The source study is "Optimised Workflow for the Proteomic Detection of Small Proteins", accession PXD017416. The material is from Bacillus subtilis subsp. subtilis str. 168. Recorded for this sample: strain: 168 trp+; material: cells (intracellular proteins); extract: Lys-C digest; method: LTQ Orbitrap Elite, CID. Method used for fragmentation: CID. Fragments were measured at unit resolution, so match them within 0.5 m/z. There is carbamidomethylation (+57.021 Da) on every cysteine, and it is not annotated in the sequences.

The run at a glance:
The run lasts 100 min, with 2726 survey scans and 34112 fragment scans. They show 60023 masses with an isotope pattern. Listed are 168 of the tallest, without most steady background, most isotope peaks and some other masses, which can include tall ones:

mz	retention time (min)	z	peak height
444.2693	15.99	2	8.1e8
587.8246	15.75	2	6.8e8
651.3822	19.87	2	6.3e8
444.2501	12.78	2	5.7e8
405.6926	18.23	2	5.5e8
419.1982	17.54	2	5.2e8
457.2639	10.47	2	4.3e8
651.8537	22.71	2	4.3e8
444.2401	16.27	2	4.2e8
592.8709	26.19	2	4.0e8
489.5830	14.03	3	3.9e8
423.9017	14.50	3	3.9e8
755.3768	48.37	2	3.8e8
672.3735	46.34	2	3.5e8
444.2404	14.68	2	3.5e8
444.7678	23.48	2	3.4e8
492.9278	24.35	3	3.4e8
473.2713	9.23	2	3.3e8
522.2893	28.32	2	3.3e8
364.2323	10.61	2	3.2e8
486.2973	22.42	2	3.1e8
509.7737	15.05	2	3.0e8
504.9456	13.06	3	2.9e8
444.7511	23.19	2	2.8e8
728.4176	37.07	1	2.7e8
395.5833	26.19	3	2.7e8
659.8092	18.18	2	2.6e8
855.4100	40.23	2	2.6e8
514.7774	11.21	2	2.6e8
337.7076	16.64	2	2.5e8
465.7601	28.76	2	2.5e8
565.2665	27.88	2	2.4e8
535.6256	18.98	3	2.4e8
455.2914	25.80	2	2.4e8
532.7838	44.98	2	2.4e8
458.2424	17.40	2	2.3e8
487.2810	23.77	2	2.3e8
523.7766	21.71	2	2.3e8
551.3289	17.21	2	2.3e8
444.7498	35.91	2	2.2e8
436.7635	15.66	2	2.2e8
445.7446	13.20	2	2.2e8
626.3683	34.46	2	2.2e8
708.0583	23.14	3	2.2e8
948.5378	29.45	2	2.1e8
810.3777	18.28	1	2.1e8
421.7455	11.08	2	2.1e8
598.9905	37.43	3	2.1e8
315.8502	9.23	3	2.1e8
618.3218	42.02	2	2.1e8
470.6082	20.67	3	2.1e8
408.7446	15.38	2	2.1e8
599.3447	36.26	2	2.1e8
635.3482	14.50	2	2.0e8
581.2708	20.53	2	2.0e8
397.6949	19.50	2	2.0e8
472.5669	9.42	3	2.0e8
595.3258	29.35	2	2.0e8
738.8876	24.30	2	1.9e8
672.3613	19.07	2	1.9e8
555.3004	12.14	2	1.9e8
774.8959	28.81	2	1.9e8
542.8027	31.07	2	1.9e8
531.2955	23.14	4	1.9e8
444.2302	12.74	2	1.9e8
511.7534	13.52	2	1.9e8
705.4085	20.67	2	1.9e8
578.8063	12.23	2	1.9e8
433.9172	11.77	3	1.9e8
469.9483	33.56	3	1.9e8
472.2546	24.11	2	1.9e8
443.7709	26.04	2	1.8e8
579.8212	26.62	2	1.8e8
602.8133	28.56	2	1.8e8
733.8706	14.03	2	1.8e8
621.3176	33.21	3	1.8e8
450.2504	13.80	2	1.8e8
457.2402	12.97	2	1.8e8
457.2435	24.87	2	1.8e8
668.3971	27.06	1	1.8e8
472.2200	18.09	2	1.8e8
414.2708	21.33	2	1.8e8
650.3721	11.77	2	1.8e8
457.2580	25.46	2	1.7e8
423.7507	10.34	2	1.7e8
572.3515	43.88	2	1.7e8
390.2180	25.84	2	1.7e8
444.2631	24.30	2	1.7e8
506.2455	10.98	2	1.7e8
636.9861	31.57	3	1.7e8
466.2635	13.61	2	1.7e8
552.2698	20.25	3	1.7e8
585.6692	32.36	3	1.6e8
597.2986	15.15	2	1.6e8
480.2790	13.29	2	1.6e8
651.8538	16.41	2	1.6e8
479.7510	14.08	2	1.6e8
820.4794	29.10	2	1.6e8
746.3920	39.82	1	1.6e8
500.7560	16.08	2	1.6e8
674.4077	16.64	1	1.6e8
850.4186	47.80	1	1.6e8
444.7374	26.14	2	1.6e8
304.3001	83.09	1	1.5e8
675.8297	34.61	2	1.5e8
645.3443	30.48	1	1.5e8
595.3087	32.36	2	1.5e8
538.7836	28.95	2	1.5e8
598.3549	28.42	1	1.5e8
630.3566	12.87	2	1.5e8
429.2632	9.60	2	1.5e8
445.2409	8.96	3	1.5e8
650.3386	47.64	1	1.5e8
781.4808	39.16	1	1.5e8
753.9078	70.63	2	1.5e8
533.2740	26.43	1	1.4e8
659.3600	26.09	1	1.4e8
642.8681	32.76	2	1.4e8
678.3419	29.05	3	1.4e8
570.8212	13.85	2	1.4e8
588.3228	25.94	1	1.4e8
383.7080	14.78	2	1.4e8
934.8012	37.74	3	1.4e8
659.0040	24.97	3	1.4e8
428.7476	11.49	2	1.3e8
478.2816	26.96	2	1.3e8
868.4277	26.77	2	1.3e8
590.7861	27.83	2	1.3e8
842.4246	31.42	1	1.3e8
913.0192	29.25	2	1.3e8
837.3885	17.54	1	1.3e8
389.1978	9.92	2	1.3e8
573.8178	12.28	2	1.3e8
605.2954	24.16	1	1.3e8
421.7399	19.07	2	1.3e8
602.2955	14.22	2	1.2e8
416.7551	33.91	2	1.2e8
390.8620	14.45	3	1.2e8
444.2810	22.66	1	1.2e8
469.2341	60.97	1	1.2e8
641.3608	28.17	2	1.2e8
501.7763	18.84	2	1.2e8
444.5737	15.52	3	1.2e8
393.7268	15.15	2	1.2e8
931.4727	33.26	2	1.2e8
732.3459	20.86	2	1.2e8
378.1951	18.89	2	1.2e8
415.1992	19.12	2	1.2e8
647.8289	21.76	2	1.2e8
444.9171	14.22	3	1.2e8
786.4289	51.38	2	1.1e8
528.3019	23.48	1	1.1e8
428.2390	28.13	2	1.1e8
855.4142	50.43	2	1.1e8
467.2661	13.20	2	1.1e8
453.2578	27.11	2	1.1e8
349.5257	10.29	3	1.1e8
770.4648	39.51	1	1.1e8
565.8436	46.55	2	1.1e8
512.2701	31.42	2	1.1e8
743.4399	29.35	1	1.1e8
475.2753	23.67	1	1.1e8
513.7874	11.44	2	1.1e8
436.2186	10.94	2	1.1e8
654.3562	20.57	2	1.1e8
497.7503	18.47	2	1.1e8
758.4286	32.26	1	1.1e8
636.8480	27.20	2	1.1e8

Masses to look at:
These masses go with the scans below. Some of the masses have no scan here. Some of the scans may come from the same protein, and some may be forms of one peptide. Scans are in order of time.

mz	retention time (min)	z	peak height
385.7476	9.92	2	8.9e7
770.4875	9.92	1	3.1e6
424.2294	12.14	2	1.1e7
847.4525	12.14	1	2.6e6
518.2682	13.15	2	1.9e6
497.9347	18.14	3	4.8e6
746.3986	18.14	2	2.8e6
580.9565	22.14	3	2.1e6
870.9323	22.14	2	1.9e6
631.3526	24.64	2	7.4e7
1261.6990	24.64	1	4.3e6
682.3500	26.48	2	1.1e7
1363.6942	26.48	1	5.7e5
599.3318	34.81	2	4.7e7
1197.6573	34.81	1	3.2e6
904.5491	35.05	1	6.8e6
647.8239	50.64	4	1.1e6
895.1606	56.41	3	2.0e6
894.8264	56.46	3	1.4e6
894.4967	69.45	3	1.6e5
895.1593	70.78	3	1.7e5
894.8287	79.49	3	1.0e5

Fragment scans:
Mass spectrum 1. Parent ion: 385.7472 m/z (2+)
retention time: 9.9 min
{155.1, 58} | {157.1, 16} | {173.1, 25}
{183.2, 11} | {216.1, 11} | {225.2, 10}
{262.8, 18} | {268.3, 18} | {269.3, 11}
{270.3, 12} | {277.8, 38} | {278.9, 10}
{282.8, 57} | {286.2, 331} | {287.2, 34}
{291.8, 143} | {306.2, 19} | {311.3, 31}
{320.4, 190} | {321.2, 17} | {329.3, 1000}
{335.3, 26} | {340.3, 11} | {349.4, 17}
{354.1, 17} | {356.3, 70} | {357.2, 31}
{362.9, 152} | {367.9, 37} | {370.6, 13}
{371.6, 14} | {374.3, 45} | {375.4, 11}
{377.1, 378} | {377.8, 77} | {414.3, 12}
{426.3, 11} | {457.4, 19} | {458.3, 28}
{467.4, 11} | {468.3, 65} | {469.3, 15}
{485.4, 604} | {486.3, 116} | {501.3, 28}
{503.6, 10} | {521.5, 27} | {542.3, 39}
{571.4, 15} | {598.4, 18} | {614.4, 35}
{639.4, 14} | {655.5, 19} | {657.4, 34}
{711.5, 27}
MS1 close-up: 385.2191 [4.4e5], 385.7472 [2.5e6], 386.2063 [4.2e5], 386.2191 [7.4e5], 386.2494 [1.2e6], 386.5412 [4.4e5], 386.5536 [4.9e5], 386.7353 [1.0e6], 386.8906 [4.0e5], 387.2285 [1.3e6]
Call: RISKPGL (prob. 0.99)
Source protein: Small ribosomal subunit protein uS8 (rpsH, P12879)
What each peak is: {"286.2": "y3", "291.8": "b5++", "320.4": "b6++", "329.3": "a3", "357.2": "b3", "377.1": "parent-H2O++", "468.3": "b4-NH3", "469.3": "b4-NH3 iso1", "485.4": "b4", "486.3": "b4 iso1", "501.3": "y5", "614.4": "y6"}

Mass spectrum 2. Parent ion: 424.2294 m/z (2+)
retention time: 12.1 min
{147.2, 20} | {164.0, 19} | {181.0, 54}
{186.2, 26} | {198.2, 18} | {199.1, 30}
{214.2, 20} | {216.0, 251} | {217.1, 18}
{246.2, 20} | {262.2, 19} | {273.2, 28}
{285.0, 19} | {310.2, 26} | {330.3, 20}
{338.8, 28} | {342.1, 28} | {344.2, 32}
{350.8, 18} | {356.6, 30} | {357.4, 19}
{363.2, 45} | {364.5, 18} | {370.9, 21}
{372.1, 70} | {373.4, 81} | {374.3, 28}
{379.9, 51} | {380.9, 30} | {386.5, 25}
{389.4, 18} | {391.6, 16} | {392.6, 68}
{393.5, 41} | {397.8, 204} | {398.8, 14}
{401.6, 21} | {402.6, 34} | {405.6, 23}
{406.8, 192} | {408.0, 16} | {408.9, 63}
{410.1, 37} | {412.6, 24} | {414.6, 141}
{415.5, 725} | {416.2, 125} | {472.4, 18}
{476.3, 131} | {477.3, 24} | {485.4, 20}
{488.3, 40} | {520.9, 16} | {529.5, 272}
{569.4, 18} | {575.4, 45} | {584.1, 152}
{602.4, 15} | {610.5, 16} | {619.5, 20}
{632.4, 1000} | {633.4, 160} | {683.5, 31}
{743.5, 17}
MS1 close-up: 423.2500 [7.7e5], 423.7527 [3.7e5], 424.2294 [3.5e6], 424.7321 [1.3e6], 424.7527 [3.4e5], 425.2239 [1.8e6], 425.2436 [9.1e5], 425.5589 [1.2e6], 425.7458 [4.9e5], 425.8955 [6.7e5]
Call: SQGVLTDK (prob. 0.99)
Source protein: Small ribosomal subunit protein uS8 (rpsH, P12879)
What each peak is: {"147.2": "y1", "199.1": "b2-NH3", "216.0": "b2", "273.2": "b3", "344.2": "a4", "363.2": "y3", "372.1": "b4", "415.5": "parent-H2O++", "476.3": "y4", "477.3": "y4 iso1", "485.4": "b5", "575.4": "y5", "632.4": "y6", "633.4": "y6 iso1"}

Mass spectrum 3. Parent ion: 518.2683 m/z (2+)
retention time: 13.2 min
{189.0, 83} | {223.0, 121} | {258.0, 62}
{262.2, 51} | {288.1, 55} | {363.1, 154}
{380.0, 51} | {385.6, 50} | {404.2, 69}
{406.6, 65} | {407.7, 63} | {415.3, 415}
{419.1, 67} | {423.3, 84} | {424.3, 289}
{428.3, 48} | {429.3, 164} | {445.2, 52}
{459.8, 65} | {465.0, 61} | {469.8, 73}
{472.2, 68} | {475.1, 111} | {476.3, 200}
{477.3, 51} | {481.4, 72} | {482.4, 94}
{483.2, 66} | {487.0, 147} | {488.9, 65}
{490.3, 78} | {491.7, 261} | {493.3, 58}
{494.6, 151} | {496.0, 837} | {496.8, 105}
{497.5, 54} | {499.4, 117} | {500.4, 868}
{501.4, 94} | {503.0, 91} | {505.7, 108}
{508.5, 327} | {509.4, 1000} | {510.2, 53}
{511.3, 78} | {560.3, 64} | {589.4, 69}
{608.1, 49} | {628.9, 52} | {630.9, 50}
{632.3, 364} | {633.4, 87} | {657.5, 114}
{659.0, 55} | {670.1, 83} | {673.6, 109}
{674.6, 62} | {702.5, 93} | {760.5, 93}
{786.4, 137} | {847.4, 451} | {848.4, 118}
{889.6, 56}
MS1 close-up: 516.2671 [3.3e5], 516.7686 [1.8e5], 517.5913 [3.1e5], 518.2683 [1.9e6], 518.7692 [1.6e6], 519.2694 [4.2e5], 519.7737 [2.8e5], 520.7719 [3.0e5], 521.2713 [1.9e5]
Compared with scan 2, the neutral mass is about 188.08 Da heavier. The peaks in common include that scan's y3, y4 and y6. Shifted by that mass: that scan's b2 to 404.2 (b4 here), b4 to 560.3 (b6 here).
Call: STSQGVLTDK (prob. 0.99)
Source protein: Small ribosomal subunit protein uS8 (rpsH, P12879)
What each peak is: {"189.0": "b2", "258.0": "b3-H2O", "262.2": "y2", "363.1": "y3", "404.2": "b4", "415.3": "y8-H2O++", "424.3": "y8++", "476.3": "y4", "477.3": "y4 iso1", "509.4": "parent-H2O++", "560.3": "b6", "632.3": "y6", "633.4": "y6 iso1", "760.5": "y7", "847.4": "y8", "848.4": "y8 iso1", "889.6": "b9"}

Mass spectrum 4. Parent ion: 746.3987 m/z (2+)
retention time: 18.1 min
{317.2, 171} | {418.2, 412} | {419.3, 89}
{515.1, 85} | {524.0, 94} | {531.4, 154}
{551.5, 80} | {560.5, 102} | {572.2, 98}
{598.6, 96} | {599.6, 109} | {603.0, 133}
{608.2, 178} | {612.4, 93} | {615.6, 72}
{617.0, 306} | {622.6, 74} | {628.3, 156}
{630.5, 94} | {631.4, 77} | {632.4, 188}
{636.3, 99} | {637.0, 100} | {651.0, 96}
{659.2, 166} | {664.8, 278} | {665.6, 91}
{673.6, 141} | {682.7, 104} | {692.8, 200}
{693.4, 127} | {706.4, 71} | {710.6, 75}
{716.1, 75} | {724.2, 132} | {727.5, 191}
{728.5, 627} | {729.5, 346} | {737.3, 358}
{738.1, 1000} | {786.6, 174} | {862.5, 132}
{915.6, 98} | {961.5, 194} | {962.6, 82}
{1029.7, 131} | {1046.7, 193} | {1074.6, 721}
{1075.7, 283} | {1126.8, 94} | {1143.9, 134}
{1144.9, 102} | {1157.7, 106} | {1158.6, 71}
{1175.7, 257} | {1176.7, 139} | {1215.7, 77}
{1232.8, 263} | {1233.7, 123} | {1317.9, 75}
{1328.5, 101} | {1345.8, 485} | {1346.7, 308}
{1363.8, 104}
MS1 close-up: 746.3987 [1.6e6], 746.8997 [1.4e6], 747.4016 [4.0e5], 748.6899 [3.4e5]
Call: YGQNNERVITGLK (prob. 0.99)
Source protein: Small ribosomal subunit protein uS8 (rpsH, P12879)
What each peak is: {"317.2": "y3", "418.2": "y4", "419.3": "y4 iso1", "531.4": "y5", "612.4": "y6-H2O", "617.0": "b11++", "630.5": "y6", "706.4": "b6", "737.3": "parent-H2O++", "786.6": "y7", "862.5": "b7", "915.6": "y8", "961.5": "b8", "962.6": "b8 iso1", "1029.7": "y9", "1074.6": "b9", "1075.7": "b9 iso1", "1157.7": "b10-H2O", "1175.7": "b10", "1176.7": "b10 iso1", "1215.7": "b11-NH3", "1232.8": "b11", "1233.7": "b11 iso1", "1317.9": "a12", "1345.8": "b12", "1346.7": "b12 iso1"}

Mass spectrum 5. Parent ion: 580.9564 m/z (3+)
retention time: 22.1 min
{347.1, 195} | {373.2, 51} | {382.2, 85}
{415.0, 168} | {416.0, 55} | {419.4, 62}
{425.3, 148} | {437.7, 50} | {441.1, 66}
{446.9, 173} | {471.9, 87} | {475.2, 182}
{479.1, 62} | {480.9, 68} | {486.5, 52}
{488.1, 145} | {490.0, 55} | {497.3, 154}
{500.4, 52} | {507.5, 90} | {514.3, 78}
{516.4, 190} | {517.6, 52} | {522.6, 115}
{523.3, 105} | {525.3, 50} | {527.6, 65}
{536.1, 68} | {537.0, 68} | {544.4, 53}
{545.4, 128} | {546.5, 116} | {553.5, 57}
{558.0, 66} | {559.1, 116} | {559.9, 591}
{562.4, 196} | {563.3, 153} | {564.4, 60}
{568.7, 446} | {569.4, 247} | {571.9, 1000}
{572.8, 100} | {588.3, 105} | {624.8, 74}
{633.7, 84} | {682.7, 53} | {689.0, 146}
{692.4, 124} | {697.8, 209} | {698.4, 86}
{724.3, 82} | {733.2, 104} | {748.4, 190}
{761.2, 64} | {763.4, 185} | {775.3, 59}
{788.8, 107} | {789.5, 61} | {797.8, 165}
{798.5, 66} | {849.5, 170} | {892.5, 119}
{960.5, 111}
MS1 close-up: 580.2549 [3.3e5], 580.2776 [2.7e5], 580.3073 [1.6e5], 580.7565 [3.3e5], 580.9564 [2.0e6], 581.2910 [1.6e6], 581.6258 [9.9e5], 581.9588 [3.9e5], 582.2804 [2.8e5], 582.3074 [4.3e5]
Call: SVRTTFAETCLQAEK (prob. 0.99)
Source protein: Phosphoserine phosphatase (serB, P94512)
What each peak is: {"347.1": "y3", "382.2": "b7++", "425.3": "y7++", "446.9": "b8++", "475.2": "y4", "490.0": "y8++", "497.3": "b9++", "525.3": "y9++", "545.4": "b5", "568.7": "b10-H2O++ or b10-NH3++", "588.3": "y5", "633.7": "b11++", "692.4": "b6", "697.8": "b12++", "748.4": "y6", "763.4": "b7", "797.8": "b14++", "849.5": "y7", "892.5": "b8"}

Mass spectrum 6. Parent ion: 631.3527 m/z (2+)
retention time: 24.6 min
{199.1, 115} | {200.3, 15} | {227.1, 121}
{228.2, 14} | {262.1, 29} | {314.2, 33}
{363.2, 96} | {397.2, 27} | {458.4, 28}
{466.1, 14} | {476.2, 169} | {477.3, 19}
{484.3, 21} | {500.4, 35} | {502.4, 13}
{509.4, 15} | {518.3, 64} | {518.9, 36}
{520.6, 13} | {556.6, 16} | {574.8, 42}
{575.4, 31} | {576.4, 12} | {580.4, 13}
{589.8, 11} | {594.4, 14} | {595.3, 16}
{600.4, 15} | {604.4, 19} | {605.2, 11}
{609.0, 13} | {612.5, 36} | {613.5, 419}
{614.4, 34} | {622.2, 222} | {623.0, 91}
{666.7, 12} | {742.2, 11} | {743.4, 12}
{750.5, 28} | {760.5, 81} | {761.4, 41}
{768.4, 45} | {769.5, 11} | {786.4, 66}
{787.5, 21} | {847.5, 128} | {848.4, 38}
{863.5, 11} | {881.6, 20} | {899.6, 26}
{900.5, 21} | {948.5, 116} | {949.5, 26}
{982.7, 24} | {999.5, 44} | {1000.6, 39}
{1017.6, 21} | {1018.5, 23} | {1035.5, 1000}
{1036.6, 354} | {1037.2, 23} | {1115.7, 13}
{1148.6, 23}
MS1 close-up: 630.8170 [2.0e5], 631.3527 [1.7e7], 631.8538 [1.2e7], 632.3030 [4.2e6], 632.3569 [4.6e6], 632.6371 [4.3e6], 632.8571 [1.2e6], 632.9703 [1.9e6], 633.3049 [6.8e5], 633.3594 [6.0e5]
Relative to scan 3, the neutral mass is about 226.17 Da heavier. Recurring here: that scan's y2, y3, y4, y7 and y8. Moved by the same mass: that scan's b6 to 786.4 (b8 here).
Call: IISTSQGVLTDK (prob. 0.99)
Source protein: Small ribosomal subunit protein uS8 (rpsH, P12879)
What each peak is: {"199.1": "a2", "227.1": "b2", "262.1": "y2", "314.2": "b3", "363.2": "y3", "397.2": "b4-H2O", "458.4": "y4-H2O", "476.2": "y4", "477.3": "y4 iso1", "484.3": "b5-H2O", "518.3": "y10++", "574.8": "y11++", "575.4": "y5", "576.4": "y5 iso1", "612.5": "b6-H2O", "622.2": "parent-H2O++", "760.5": "y7", "761.4": "y7 iso1", "768.4": "b8-H2O", "786.4": "b8", "787.5": "b8 iso1", "847.5": "y8", "848.4": "y8 iso1", "881.6": "b9-H2O", "899.6": "b9", "948.5": "y9", "949.5": "y9 iso1", "982.7": "b10-H2O", "1000.6": "b10", "1017.6": "y10-H2O", "1018.5": "y10-NH3", "1035.5": "y10", "1036.6": "y10 iso1", "1148.6": "y11"}

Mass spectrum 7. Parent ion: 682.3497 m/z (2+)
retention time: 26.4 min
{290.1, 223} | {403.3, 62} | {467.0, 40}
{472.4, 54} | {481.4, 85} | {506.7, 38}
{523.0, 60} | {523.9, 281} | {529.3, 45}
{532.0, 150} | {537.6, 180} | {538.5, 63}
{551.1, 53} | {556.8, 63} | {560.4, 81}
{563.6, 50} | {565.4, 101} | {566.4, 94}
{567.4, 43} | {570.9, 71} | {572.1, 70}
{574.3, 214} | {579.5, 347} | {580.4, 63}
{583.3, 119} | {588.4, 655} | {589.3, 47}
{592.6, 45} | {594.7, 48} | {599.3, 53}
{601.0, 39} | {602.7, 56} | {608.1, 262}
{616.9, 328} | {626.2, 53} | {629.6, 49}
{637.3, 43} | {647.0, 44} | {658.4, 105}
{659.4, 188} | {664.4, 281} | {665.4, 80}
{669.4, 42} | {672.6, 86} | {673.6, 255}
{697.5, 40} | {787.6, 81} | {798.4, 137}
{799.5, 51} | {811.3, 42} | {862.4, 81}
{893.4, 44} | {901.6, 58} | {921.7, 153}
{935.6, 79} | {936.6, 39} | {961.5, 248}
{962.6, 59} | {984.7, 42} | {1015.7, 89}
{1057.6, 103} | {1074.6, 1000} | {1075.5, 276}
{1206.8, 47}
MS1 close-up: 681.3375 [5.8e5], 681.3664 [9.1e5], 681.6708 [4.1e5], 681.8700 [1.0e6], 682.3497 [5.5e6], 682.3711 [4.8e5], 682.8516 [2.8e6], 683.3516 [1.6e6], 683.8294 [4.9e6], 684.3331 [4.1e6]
Relative to scan 4, this peptide measures about 128.10 Da lighter. Shared peaks include scan 4's b7, b8, b9 and b11++. Shifted by that mass: that scan's y4 to 290.1 (y3 here), y5 to 403.3 (y4 here), y7 to 658.4 (y6 here), y8 to 787.6 (y7 here), y9 to 901.6 (y8 here).
Call: YGQNNERVITGL (prob. 0.99)
Source protein: Small ribosomal subunit protein uS8 (rpsH, P12879)
What each peak is: {"290.1": "y3", "403.3": "y4", "481.4": "b8++", "560.4": "b5-NH3", "579.5": "b10-H2O++", "588.4": "b10++", "601.0": "y11++", "616.9": "b11++", "658.4": "y6", "673.6": "parent-H2O++", "787.6": "y7", "862.4": "b7", "901.6": "y8", "961.5": "b8", "962.6": "b8 iso1", "1015.7": "y9", "1057.6": "b9-NH3", "1074.6": "b9", "1075.5": "b9 iso1"}

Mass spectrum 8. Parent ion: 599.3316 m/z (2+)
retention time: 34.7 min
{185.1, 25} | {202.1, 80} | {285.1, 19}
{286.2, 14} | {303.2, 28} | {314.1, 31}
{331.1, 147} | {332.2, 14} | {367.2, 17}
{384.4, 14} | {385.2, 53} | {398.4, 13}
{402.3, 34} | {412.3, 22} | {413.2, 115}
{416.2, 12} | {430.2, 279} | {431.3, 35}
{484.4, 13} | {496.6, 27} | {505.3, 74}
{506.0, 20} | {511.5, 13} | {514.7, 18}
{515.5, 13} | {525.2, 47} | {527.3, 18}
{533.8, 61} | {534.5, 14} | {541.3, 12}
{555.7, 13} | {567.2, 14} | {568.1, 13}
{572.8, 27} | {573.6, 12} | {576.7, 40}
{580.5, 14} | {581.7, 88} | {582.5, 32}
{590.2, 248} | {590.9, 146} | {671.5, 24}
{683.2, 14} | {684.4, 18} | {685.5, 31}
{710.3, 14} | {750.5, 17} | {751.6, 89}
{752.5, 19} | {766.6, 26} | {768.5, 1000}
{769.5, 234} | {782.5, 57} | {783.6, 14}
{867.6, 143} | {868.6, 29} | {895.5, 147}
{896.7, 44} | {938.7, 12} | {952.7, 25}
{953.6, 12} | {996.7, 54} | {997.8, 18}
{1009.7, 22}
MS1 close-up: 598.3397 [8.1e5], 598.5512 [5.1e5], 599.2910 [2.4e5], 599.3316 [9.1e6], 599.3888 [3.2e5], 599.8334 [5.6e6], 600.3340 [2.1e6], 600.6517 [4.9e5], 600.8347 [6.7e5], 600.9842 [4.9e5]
Call: SNEVPRVLNGL (prob. 0.99)
Source protein: Small ribosomal subunit protein uS8 (rpsH, P12879)
What each peak is: {"185.1": "b2-NH3", "202.1": "b2", "314.1": "b3-NH3", "331.1": "b3", "402.3": "a4", "412.3": "b4-H2O", "413.2": "b4-NH3", "430.2": "b4", "431.3": "b4 iso1", "505.3": "b9++", "533.8": "b10++", "590.2": "parent-H2O++", "671.5": "y6", "751.6": "y7-NH3", "752.5": "y7-NH3 iso1", "768.5": "y7", "769.5": "y7 iso1", "782.5": "b7", "783.6": "b7 iso1", "867.6": "y8", "868.6": "y8 iso1", "895.5": "b8", "896.7": "b8 iso1", "996.7": "y9", "997.8": "y9 iso1", "1009.7": "b9"}

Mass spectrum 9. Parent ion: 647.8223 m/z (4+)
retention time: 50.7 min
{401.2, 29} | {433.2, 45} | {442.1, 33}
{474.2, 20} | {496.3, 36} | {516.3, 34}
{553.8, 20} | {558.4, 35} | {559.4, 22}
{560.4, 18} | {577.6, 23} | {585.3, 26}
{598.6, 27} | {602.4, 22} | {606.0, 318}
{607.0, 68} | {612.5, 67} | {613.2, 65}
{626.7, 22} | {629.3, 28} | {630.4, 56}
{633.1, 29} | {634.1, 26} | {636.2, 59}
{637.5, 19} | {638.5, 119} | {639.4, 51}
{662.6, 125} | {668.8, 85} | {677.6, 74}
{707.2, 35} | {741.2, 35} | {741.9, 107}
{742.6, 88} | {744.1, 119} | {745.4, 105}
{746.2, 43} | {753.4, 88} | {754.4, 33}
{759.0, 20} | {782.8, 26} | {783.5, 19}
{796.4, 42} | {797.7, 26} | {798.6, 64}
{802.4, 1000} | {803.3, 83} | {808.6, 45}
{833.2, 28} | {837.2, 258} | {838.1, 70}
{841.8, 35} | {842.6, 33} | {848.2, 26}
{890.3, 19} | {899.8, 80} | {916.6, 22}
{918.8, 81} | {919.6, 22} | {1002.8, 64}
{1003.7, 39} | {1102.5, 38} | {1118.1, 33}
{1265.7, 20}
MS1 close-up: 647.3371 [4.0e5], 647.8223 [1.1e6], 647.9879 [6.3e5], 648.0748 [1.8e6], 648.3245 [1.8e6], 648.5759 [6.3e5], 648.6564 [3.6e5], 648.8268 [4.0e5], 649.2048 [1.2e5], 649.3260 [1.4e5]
Call: ALGIDDPAYGEYLGEFFAAERRK (prob. 0.99)
Source protein: Phosphoserine phosphatase (serB, P94512)
What each peak is: {"585.3": "b6", "606.0": "y10++", "662.6": "y11++", "668.8": "y17+++", "744.1": "y12++", "745.4": "y19+++", "753.4": "b8", "754.4": "b8 iso1", "802.4": "y21+++", "808.6": "y13++", "837.2": "y14++", "916.6": "b9", "918.8": "y15++", "1102.5": "b11", "1265.7": "b12"}

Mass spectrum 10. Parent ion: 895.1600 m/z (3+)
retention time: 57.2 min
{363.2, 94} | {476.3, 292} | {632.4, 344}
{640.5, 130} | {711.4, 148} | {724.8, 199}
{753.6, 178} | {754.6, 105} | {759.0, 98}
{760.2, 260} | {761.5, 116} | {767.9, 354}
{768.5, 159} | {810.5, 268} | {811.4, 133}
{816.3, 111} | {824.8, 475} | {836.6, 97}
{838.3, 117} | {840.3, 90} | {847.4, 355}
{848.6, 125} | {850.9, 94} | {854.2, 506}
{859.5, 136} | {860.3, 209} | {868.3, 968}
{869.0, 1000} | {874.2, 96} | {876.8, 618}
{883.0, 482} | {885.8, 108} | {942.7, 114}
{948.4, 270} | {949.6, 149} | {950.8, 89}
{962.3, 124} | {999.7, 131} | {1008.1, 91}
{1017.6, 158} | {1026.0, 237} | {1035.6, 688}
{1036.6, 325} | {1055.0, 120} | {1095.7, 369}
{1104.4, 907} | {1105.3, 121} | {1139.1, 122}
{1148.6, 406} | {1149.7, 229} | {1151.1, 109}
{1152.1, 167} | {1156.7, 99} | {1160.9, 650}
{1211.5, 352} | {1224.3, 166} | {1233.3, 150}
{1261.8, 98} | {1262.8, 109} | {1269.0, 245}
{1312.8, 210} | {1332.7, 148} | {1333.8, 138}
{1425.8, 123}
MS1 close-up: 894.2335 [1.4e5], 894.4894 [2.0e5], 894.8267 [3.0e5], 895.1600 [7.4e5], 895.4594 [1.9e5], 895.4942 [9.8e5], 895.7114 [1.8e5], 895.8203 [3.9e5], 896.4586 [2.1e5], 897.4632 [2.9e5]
Call: SNEVPRVLN[+0.9840]GLGIAIISTSQGVLTDK selected as M+1 (prob. 0.90)
Source protein: Small ribosomal subunit protein uS8 (rpsH, P12879)
What each peak is: {"363.2": "y3", "476.3": "y4", "632.4": "y6", "711.4": "b14++", "759.0": "b15-H2O++", "767.9": "b15++", "824.8": "b16++", "847.4": "y8", "848.6": "y8 iso1", "868.3": "b17++", "948.4": "y9", "962.3": "b19++", "1026.0": "b20++", "1035.6": "y10", "1036.6": "y10 iso1", "1104.4": "b22++", "1148.6": "y11", "1149.7": "y11 iso1", "1160.9": "b23++", "1211.5": "b24++", "1261.8": "y12", "1332.7": "y13", "1333.8": "y13 iso1"}

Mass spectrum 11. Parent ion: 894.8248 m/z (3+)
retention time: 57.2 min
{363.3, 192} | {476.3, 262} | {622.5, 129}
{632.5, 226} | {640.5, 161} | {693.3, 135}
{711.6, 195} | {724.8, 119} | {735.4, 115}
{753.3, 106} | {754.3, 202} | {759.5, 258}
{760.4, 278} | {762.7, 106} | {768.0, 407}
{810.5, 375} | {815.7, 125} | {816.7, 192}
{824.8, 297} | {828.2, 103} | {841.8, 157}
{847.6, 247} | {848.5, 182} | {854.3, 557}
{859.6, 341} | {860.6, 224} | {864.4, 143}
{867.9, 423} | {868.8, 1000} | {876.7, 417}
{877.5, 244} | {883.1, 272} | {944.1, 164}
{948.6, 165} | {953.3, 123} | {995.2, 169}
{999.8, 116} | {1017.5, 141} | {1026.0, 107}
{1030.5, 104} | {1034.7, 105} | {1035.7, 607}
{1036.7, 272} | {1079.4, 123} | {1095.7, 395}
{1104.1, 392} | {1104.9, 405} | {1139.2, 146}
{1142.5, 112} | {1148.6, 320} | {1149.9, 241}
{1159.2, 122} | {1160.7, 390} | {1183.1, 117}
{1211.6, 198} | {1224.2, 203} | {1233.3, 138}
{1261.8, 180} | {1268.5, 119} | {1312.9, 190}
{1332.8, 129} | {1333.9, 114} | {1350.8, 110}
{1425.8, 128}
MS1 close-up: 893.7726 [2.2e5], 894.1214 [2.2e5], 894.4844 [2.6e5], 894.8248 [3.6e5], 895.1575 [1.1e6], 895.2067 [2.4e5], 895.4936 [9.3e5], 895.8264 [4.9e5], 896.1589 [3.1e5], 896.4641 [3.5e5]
Relative to scan 6, this peptide measures about 1420.76 Da heavier. The peaks in common include scan 6's y3, y4, y7, y8, y9, y10 and y11.
Call: SNEVPRVLN[+0.9840]GLGIAIISTSQGVLTDK (prob. 0.65); alternatively SN[+0.9840]EVPRVLNGLGIAIISTSQGVLTDK (prob. 0.20)
Source protein: Small ribosomal subunit protein uS8 (rpsH, P12879)
What each peak is, taking the likeliest candidate: {"363.3": "y3", "476.3": "y4", "632.5": "y6", "711.6": "b14++", "760.4": "y7", "768.0": "b15++", "815.7": "b16-H2O++", "824.8": "b16++", "828.2": "y17-H2O++ or y24+++", "847.6": "y8", "867.9": "b17++", "948.6": "y9", "953.3": "b19-H2O++", "1026.0": "b20++", "1035.7": "y10", "1036.7": "y10 iso1", "1104.1": "b22++", "1148.6": "y11", "1160.7": "b23++", "1211.6": "b24++", "1261.8": "y12", "1332.8": "y13", "1333.9": "y13 iso1", "1350.8": "b13"}

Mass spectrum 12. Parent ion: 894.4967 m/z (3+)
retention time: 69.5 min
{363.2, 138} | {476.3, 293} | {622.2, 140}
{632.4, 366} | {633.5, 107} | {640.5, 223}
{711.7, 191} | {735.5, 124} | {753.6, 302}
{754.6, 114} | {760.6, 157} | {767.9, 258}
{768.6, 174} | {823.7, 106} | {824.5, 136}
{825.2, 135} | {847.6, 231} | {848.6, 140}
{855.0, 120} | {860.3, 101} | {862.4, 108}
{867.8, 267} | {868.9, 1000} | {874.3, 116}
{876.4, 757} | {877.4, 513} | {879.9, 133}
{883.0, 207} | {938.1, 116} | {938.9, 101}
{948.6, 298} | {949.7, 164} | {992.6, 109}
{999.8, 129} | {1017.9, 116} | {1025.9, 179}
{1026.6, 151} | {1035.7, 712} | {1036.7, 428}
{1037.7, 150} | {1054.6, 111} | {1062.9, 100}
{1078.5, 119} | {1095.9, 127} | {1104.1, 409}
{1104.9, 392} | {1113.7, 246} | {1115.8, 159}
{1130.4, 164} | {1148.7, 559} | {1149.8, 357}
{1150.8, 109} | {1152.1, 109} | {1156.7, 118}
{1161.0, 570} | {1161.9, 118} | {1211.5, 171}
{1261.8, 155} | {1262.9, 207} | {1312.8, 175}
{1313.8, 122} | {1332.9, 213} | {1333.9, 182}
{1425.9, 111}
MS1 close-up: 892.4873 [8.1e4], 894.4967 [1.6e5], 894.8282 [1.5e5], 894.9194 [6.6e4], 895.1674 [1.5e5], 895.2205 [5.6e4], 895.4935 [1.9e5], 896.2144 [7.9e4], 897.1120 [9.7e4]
Against scan 6, this peptide measures about 1419.78 Da heavier. Shared peaks include scan 6's y3, y4, y7, y8, y9, y10 and y11.
Call: SNEVPRVLNGLGIAIISTSQGVLTDK (prob. 0.90)
Source protein: Small ribosomal subunit protein uS8 (rpsH, P12879)
What each peak is: {"363.2": "y3", "476.3": "y4", "632.4": "y6", "633.5": "y6 iso1", "760.6": "y7", "847.6": "y8", "848.6": "y8 iso1", "867.8": "b17++", "948.6": "y9", "949.7": "y9 iso1", "992.6": "b9-NH3", "1025.9": "b20++", "1035.7": "y10", "1036.7": "y10 iso1", "1078.5": "y21++", "1104.1": "b22++", "1148.7": "y11", "1149.8": "y11 iso1", "1261.8": "y12", "1332.9": "y13", "1333.9": "y13 iso1"}

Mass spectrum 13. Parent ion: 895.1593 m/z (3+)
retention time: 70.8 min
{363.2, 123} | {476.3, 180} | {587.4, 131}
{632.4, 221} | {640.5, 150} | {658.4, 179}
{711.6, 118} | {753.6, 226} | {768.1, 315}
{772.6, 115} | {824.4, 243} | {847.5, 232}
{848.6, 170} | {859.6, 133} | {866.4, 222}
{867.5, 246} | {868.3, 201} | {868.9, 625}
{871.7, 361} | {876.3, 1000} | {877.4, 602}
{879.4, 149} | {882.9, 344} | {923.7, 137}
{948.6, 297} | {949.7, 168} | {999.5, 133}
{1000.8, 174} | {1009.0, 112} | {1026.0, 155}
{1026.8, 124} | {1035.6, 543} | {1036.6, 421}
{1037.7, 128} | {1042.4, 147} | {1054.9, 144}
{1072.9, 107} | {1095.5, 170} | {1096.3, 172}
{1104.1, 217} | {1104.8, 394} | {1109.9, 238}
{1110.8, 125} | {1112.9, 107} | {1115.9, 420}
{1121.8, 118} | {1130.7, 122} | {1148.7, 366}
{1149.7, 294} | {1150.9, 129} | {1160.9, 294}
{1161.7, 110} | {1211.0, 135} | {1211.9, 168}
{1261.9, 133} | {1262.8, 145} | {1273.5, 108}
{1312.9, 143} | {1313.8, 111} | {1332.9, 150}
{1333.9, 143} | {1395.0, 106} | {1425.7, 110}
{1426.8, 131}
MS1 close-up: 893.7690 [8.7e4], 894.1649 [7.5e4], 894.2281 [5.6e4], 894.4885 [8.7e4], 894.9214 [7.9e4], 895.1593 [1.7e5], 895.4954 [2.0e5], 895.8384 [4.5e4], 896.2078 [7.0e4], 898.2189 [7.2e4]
Call: SNEVPRVLN[+0.9840]GLGIAIISTSQGVLTDK selected as M+1 (prob. 0.65); alternatively SN[+0.9840]EVPRVLNGLGIAIISTSQGVLTDK selected as M+1 (prob. 0.20)
Source protein: Small ribosomal subunit protein uS8 (rpsH, P12879)
What each peak is, taking the likeliest candidate: {"363.2": "y3", "476.3": "y4", "632.4": "y6", "711.6": "b14++", "768.1": "b15++", "824.4": "b16++", "847.5": "y8", "948.6": "y9", "949.7": "y9 iso1", "1000.8": "y20++", "1026.0": "b20++", "1035.6": "y10", "1036.6": "y10 iso1", "1054.9": "b21++", "1104.1": "b22++", "1148.7": "y11", "1149.7": "y11 iso1", "1160.9": "b23++", "1261.9": "y12", "1332.9": "y13", "1333.9": "y13 iso1"}

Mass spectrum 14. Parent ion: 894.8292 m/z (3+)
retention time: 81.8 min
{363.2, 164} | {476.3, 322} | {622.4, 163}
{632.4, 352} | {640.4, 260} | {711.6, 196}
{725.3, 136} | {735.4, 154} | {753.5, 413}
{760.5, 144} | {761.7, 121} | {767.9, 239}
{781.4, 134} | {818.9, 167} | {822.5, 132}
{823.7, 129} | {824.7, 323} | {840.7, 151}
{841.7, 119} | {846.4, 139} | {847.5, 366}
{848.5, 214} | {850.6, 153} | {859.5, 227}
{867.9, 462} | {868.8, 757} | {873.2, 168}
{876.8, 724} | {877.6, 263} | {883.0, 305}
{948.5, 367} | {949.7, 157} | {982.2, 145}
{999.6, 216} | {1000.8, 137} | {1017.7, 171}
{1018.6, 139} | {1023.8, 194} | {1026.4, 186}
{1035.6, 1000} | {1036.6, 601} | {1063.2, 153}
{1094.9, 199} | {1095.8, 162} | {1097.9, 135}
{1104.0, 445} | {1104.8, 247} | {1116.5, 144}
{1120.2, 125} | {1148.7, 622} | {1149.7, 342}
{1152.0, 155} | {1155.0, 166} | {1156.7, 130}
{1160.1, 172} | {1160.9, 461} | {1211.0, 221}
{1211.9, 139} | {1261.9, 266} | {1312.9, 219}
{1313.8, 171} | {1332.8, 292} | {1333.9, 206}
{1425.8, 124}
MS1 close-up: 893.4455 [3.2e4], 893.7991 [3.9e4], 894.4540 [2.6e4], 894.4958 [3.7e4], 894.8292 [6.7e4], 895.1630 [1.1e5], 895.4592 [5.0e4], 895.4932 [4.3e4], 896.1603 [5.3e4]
Relative to scan 12, this peptide measures about 1.00 Da heavier. Recurring here: that scan's y6, y7, y8, y9, y10, y11, y12 and y13.
Call: SNEVPRVLN[+0.9840]GLGIAIISTSQGVLTDK (prob. 0.65); alternatively SN[+0.9840]EVPRVLNGLGIAIISTSQGVLTDK (prob. 0.15)
Source protein: Small ribosomal subunit protein uS8 (rpsH, P12879)
What each peak is, taking the likeliest candidate: {"363.2": "y3", "476.3": "y4", "632.4": "y6", "711.6": "b14++", "760.5": "y7", "767.9": "b15++", "824.7": "b16++", "847.5": "y8", "848.5": "y8 iso1", "867.9": "b17++", "948.5": "y9", "949.7": "y9 iso1", "1026.4": "b20++", "1035.6": "y10", "1036.6": "y10 iso1", "1104.0": "b22++", "1148.7": "y11", "1149.7": "y11 iso1", "1160.9": "b23++", "1261.9": "y12", "1332.8": "y13", "1333.9": "y13 iso1"}

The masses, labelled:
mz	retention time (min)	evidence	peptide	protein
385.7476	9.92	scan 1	RISKPGL	rpsH
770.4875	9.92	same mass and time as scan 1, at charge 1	RISKPGL	rpsH
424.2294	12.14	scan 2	SQGVLTDK	rpsH
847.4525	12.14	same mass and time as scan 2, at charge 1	SQGVLTDK	rpsH
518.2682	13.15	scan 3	STSQGVLTDK	rpsH
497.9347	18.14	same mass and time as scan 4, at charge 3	YGQNNERVITGLK	rpsH
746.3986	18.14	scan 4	YGQNNERVITGLK	rpsH
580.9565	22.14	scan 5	SVRTTFAETCLQAEK	serB
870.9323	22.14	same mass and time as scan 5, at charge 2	SVRTTFAETCLQAEK	serB
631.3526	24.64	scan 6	IISTSQGVLTDK	rpsH
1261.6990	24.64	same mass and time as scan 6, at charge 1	IISTSQGVLTDK	rpsH
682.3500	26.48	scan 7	YGQNNERVITGL	rpsH
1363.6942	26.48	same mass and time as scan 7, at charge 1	YGQNNERVITGL	rpsH
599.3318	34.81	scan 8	SNEVPRVLNGL	rpsH
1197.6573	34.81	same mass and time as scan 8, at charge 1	SNEVPRVLNGL	rpsH
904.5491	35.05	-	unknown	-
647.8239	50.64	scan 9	ALGIDDPAYGEYLGEFFAAERRK	serB
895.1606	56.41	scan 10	SNEVPRVLN[+0.9840]GLGIAIISTSQGVLTDK selected as M+1	rpsH
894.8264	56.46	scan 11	SNEVPRVLN[+0.9840]GLGIAIISTSQGVLTDK (site uncertain)	rpsH
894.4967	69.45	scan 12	SNEVPRVLNGLGIAIISTSQGVLTDK	rpsH
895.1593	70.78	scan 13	SNEVPRVLN[+0.9840]GLGIAIISTSQGVLTDK selected as M+1 (uncertain)	rpsH
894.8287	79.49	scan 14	SNEVPRVLN[+0.9840]GLGIAIISTSQGVLTDK (site uncertain)	rpsH

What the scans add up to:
- Scans 1, 2, 3, 4, 6, 7, 8, 10, 11, 12, 13 and 14: 8 peptides of Small ribosomal subunit protein uS8 (rpsH, P12879). These scans cover residues 66-85 and 91-116 of its 132 residues.
- Scans 5 and 9: 2 peptides of Phosphoserine phosphatase (serB, P94512). These scans cover residues 18-32 and 106-128 of its 260 residues.